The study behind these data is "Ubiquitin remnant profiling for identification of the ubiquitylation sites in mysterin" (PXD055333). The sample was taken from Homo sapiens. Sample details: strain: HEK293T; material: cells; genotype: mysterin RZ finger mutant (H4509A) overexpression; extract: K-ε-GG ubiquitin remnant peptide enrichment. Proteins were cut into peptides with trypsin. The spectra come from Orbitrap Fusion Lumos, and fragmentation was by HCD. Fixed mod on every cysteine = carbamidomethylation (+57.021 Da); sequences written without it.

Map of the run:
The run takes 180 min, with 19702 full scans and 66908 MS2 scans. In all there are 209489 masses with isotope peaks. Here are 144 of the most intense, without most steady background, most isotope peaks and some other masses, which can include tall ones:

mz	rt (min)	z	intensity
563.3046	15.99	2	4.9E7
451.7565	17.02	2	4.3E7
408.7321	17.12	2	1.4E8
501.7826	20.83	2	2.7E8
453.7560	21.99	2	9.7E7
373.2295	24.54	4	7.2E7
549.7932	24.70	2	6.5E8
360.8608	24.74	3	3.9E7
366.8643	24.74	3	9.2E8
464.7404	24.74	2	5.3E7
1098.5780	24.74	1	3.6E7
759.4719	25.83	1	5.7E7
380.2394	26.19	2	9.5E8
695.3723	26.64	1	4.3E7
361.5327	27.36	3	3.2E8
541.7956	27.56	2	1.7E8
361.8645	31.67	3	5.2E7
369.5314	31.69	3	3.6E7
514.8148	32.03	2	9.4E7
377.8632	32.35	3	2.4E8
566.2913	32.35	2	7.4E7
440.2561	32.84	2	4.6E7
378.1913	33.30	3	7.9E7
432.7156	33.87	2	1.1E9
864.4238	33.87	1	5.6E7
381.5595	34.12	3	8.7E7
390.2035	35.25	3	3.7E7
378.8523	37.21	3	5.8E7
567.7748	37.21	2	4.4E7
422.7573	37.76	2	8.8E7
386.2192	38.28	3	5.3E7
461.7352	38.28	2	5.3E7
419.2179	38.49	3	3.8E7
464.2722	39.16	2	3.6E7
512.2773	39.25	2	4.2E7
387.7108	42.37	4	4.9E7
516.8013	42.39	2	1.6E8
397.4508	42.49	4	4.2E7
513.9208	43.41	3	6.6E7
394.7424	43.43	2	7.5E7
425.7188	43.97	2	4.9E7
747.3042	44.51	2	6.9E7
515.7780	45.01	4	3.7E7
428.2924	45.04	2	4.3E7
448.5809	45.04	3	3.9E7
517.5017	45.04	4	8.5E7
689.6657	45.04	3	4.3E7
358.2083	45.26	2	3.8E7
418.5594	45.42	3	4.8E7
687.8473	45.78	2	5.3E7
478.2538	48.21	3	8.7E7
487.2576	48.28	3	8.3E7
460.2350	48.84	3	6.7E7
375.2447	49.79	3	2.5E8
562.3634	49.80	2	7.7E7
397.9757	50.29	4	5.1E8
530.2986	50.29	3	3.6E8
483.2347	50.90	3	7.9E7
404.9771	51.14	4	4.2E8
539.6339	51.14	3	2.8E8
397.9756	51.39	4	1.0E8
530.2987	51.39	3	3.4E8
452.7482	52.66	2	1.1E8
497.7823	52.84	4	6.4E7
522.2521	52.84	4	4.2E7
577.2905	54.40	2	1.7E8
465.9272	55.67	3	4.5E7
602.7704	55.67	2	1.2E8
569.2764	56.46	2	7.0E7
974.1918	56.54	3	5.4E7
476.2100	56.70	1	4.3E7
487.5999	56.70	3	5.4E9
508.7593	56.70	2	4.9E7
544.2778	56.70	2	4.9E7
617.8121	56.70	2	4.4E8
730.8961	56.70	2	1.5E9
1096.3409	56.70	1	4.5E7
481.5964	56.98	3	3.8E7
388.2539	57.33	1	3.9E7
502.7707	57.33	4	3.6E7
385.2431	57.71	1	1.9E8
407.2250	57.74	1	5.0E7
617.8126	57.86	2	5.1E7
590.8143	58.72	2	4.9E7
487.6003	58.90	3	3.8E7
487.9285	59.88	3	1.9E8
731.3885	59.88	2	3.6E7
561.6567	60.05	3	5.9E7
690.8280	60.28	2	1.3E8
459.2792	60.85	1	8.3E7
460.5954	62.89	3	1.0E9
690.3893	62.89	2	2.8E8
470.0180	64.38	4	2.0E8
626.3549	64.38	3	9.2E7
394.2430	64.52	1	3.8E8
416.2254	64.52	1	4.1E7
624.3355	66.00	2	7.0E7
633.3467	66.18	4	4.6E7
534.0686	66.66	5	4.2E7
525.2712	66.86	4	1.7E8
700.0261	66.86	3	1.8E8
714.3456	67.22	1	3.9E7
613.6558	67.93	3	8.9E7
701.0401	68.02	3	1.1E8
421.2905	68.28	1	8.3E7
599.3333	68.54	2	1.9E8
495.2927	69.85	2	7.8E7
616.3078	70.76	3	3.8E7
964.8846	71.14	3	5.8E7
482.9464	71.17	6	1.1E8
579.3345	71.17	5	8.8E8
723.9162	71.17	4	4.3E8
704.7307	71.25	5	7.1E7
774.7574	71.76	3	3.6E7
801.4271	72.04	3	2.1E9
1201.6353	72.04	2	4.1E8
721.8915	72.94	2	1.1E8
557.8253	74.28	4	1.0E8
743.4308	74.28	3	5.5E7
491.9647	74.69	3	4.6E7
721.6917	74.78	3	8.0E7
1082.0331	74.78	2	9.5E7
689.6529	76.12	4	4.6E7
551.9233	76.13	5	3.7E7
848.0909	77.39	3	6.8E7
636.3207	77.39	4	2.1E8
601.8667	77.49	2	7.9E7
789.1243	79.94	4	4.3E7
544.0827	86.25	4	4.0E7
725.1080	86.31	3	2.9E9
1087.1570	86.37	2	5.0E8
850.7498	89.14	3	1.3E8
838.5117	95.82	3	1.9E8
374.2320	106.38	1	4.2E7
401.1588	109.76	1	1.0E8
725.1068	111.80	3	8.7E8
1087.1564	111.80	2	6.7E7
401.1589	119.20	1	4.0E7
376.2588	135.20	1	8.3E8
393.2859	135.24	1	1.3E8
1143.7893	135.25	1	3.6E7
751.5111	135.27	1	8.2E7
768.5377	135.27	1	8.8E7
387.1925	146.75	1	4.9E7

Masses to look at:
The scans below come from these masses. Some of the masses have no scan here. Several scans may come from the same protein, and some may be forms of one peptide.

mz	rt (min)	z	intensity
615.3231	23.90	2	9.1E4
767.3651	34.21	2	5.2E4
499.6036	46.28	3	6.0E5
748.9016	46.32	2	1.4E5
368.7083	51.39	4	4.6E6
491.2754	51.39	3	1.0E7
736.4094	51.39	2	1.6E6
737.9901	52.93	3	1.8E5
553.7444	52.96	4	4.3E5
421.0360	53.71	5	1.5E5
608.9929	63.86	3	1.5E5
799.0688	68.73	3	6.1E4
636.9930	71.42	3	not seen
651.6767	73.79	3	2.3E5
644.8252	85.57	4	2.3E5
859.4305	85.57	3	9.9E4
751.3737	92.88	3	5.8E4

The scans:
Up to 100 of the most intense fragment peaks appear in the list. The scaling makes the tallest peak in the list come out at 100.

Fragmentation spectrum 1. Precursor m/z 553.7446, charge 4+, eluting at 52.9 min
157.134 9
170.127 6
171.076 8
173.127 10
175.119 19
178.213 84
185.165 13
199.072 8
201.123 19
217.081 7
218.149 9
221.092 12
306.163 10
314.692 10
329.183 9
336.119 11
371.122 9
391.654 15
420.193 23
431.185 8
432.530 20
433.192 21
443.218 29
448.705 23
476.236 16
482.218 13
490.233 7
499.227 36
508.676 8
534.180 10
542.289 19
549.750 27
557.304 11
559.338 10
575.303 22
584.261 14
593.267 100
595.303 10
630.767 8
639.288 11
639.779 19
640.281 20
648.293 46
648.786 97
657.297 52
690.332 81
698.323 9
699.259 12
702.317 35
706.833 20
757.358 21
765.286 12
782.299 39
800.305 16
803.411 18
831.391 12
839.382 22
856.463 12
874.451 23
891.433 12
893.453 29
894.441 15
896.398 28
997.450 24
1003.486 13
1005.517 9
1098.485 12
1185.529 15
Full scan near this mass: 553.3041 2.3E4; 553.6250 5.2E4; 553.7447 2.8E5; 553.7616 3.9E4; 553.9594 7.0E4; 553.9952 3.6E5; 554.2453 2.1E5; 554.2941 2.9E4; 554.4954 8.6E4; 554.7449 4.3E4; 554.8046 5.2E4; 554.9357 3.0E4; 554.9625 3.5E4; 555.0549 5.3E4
Assigned peaks: int TV-CO (173.127), y1 (175.119), int SE-H2O (199.072), int TV (201.123), int SE (217.081), b2 (221.092), y2 (306.163), int TVQ (329.183), b3 (336.119), y6²⁺ (420.193), y3 (443.218), y7²⁺ (448.705), y8²⁺ (499.227), b5-H2O (534.180), y4 (542.289), y9²⁺ (549.750), y10-H2O²⁺ (584.261), y10²⁺ (593.267), y11-H2O²⁺ (648.293), y11-NH3²⁺ (648.786), y11²⁺ (657.297), y12-NH3²⁺ (698.323), b6 (699.259), y5 (702.317), y12²⁺ (706.833), y13²⁺ (757.358), b7-H2O (782.299), b7 (800.305), y6 (839.382), y7 (896.398), y8 (997.450), y9 (1098.485), y10 (1185.529)
Candidate sequences:
- YGDSEFTVQSTTGHCVHMR, 0.99
Source protein: Heterogeneous nuclear ribonucleoprotein F (HNRNPF, P52597)

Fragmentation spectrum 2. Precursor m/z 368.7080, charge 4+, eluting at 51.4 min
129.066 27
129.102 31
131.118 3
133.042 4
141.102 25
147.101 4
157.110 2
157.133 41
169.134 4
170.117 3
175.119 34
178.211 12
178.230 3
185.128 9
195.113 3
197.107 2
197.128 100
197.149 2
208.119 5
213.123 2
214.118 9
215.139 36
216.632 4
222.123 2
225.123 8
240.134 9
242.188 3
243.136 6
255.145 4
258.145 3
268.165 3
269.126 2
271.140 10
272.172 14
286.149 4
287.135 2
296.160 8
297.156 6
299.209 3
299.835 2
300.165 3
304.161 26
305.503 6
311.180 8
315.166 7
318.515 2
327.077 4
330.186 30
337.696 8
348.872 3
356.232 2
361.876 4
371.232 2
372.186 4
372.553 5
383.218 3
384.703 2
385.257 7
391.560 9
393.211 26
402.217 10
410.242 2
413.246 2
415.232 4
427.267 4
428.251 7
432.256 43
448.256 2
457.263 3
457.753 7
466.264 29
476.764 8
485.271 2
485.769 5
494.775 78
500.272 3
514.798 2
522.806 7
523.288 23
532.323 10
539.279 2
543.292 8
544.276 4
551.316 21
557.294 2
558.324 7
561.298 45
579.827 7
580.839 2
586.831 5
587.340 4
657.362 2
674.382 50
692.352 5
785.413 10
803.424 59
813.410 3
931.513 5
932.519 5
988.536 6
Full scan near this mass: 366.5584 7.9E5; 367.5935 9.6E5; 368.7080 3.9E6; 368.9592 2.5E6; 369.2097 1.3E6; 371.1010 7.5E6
Assigned peaks: y1-H2O (157.110), y1 (175.119), y3-NH3²⁺ (208.119), a2 (215.139), y3²⁺ (216.632), b2-H2O (225.123), b2 (243.136), y2-H2O (286.149), y2-NH3 (287.135), b3-H2O (296.160), y2 (304.161), y5²⁺ (337.696), int LEK (371.232), y6-H2O²⁺ (393.211), y6²⁺ (402.217), y3-NH3 (415.232), int ALK[GG] (427.267), y3 (432.256), int LK[GG]E (485.271), int ELEK (500.272), y7²⁺ (523.288), y4-H2O (543.292), y4-NH3 (544.276), y4 (561.298), y8²⁺ (579.827), y5-NH3 (657.362), y5 (674.382), y6-H2O (785.413), y6 (803.424)
Candidate sequences:
- EIALK[GG]ELEKER, 0.99
Source protein: Butyrophilin subfamily 2 member A1 (BTN2A1, Q7KYR7)

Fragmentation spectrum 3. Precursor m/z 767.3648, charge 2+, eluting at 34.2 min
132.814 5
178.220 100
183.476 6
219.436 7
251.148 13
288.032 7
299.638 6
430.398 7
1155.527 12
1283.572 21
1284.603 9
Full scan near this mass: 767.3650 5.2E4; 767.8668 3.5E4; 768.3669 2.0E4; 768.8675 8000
Assigned peaks: b2 (251.148), y9 (1155.527), y10 (1283.572)
Candidate sequences:
- IHQETFGK[GG]SGCR, 0.60
- another sequence or form, 0.40
Source protein: Splicing factor 3B subunit 3 (SF3B3, Q15393), if the peptide is right

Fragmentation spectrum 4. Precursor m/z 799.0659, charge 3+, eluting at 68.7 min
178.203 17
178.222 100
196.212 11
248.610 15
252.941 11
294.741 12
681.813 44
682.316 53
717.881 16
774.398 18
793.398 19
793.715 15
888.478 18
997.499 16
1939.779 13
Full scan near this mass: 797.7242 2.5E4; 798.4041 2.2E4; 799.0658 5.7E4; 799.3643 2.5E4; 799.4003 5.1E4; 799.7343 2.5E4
Assigned peaks: y12²⁺ (717.881), y13²⁺ (774.398), prec-NH3³⁺ (793.398), y15²⁺ (888.478), y17²⁺ (997.499)
Candidate sequences:
- QSGEAFVELGSEDDVKMALK[GG]K, 0.25
- QSGEAFVELGSEDDVK[GG]MALKK, 0.25
- QSGEAFVELGSEDDVKMALKK[GG], 0.10
- another sequence or form, 0.40
The peaks do not settle the modification site.
Source protein: Heterogeneous nuclear ribonucleoprotein F (HNRNPF, P52597), if the peptide is right

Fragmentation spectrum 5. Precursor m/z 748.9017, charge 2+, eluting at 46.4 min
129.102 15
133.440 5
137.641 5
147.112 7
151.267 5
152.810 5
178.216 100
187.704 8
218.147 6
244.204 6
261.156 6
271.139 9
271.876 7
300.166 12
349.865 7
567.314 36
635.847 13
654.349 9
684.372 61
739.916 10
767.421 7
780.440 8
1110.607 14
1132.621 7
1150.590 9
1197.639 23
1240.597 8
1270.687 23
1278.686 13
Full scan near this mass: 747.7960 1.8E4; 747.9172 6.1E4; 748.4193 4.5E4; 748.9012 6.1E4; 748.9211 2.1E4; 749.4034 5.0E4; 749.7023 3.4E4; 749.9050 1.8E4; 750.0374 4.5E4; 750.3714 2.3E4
Assigned peaks: y1-H2O (129.102), y1 (147.112), b2 (300.166), y5 (567.314), y6 (654.349), y7 (767.421), y10 (1110.607), y11 (1197.639)
Candidate sequences:
- GK[GG]SETILSPPPEK, 0.99
Source protein: Core histone macro-H2A.2 (MACROH2A2, Q9P0M6)

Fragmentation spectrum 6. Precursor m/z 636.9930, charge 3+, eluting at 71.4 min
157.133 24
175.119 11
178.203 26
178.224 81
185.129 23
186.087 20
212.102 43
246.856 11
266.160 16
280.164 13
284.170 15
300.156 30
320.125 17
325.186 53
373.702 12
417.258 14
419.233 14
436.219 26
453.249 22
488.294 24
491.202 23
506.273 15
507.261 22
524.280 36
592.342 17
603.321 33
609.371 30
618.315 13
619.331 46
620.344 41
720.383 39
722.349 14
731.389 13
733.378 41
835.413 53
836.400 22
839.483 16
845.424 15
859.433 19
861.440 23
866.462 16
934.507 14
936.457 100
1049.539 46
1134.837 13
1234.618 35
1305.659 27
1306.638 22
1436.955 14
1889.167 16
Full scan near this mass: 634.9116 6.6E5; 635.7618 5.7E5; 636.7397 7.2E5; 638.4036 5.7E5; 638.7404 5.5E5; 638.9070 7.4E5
Assigned peaks: -
Candidate sequences: not identified

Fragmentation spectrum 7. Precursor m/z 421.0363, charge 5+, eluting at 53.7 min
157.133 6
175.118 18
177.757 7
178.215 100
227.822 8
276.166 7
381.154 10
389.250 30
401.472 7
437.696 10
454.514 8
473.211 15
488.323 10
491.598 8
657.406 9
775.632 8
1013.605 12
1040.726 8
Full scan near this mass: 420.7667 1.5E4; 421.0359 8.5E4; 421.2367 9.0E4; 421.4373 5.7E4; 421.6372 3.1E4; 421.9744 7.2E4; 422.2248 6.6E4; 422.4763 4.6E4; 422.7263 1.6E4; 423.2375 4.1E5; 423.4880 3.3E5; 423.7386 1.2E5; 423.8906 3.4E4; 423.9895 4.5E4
Assigned peaks: y1 (175.118), y2 (276.166), y3 (389.250), y4 (488.323), y8 (1013.605)
Candidate sequences:
- AN[Deamidated]GTTVHVGIHPSK[GG]VVITR, 0.80
- another sequence or form, 0.20
Source protein: Large ribosomal subunit protein uL24 (RPL26, P61254) (or a close relative), if the peptide is right

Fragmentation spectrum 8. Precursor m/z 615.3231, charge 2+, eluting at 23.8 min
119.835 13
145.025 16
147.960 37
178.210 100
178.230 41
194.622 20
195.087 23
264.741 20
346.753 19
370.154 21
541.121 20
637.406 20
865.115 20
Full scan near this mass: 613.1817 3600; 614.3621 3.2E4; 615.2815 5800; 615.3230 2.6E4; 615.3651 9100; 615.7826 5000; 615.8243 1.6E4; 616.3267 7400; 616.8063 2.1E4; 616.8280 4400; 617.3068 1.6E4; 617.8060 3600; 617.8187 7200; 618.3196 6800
Assigned peaks: b2 (195.087)
Candidate sequences:
- GHYK[GG]GQQIGK, 0.40
- GHYKGQQIGK[GG], 0.20
- another sequence or form, 0.40
The peaks do not settle the modification site.
Source protein: Large ribosomal subunit protein uL24 (RPL26, P61254) (or a close relative), if the peptide is right

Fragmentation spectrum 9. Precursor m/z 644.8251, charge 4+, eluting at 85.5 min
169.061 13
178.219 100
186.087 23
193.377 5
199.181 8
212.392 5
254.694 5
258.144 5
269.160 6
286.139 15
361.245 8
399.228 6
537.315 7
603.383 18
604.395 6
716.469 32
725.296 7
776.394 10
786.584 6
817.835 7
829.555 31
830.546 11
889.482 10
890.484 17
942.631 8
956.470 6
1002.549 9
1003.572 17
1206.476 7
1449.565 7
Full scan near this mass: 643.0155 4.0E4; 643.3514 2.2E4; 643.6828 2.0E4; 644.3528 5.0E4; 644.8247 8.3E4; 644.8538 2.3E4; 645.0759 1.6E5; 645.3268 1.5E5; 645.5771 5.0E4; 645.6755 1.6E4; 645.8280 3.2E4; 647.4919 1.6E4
Assigned peaks: b2-NH3 (169.061), b2 (186.087), y3 (361.245), y4 (603.383), y5 (716.469), b14²⁺ (817.835), y6 (829.555), y7 (942.631)
Candidate sequences:
- GQFNFDHPDAFDNELILK[GG]TLK, 0.90
Source protein: Uridine-cytidine kinase 2 (UCK2, Q9BZX2)

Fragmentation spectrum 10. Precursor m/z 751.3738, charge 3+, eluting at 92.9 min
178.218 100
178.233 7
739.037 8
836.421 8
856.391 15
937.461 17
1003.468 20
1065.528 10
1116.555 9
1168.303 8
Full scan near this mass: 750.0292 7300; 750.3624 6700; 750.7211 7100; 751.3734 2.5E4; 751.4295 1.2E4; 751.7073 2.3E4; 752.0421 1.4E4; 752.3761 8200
Assigned peaks: y7 (836.421), b6 (856.391), y8 (937.461), b7 (1003.468), y9 (1065.528), b8 (1116.555)
Candidate sequences:
- TK[GG]SMFFFLAQTEQGDIFK, 0.90
Source protein: Splicing factor 3B subunit 3 (SF3B3, Q15393)

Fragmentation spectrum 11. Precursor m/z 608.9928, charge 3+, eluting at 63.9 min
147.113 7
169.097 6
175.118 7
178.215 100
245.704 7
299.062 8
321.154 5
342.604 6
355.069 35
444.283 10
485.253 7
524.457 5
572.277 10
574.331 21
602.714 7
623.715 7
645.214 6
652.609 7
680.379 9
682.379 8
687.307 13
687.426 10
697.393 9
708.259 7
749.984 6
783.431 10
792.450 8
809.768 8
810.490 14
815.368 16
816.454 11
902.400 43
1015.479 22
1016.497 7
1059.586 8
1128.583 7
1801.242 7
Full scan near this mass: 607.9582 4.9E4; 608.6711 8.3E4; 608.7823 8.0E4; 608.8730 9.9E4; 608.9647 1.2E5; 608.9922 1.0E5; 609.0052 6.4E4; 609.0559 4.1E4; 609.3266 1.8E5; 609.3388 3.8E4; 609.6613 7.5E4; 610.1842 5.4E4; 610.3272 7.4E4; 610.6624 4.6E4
Assigned peaks: y1 (175.118), y2-NH3 (321.154), y3 (485.253), y4 (572.277), b5-NH3 (680.379), y5 (687.307), b5 (697.393), b6 (810.490), y6 (815.368), y7 (902.400), y8 (1015.479), y9 (1128.583)
Candidate sequences:
- QK[GG]QVVILSQDSFYR, 0.99
Source protein: Uridine-cytidine kinase 2 (UCK2, Q9BZX2)

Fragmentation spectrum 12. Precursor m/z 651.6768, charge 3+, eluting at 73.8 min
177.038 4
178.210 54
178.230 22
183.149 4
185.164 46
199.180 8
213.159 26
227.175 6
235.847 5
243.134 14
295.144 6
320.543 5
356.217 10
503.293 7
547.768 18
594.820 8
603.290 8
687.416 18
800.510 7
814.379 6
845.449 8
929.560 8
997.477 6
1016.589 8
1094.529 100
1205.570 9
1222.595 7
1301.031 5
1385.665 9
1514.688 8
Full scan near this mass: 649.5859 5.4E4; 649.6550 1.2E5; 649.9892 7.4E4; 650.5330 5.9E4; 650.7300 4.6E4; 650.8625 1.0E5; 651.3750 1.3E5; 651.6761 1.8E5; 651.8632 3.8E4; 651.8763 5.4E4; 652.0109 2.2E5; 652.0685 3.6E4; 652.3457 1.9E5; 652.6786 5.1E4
Assigned peaks: a2 (185.164), int IL-CO (199.180), b2 (213.159), int IL (227.175), int LE (243.134), int ILE (356.217), y8²⁺ (547.768), y9-NH3²⁺ (603.290), y12²⁺ (814.379), y7 (997.477), y8 (1094.529), y9-NH3 (1205.570), y9 (1222.595), y10 (1385.665), y11 (1514.688)
Candidate sequences:
- IVILEYQPSK[GG]NMFEK, 0.90
- IVILEYQPSKNMFEK[GG], 0.10
The peaks do not settle the modification site.
Source protein: Splicing factor 3B subunit 3 (SF3B3, Q15393)

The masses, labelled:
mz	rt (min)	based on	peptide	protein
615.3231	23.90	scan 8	GHYK[GG]GQQIGK (only a guess)	RPL26 (or a close relative), if the peptide is right
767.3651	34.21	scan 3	IHQETFGK[GG]SGCR (uncertain)	SF3B3, if the peptide is right
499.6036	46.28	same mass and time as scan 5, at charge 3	GK[GG]SETILSPPPEK	MACROH2A2
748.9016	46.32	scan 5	GK[GG]SETILSPPPEK	MACROH2A2
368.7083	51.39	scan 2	EIALK[GG]ELEKER	BTN2A1
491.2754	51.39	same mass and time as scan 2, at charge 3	EIALK[GG]ELEKER	BTN2A1
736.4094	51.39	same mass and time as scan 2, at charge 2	EIALK[GG]ELEKER	BTN2A1
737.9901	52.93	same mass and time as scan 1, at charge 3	YGDSEFTVQSTTGHCVHMR	HNRNPF
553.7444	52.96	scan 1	YGDSEFTVQSTTGHCVHMR	HNRNPF
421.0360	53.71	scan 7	AN[Deamidated]GTTVHVGIHPSK[GG]VVITR (uncertain)	RPL26 (or a close relative), if the peptide is right
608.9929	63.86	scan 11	QK[GG]QVVILSQDSFYR	UCK2
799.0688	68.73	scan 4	QSGEAFVELGSEDDVKMALK[GG]K (only a guess)	HNRNPF, if the peptide is right
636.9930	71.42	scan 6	no label	-
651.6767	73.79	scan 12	IVILEYQPSK[GG]NMFEK (site uncertain)	SF3B3
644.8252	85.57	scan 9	GQFNFDHPDAFDNELILK[GG]TLK	UCK2
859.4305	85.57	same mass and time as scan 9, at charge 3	GQFNFDHPDAFDNELILK[GG]TLK	UCK2
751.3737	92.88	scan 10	TK[GG]SMFFFLAQTEQGDIFK	SF3B3

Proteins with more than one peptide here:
- Scans 9 and 11: 2 peptides of Uridine-cytidine kinase 2 (UCK2, Q9BZX2). These scans cover residues 53-66 and 79-99 of its 261 residues.
- Scans 10 and 12: 2 peptides of Splicing factor 3B subunit 3 (SF3B3, Q15393). These scans cover residues 87-101 and 295-312 of its 1217 residues. Scan 3 may belong here too.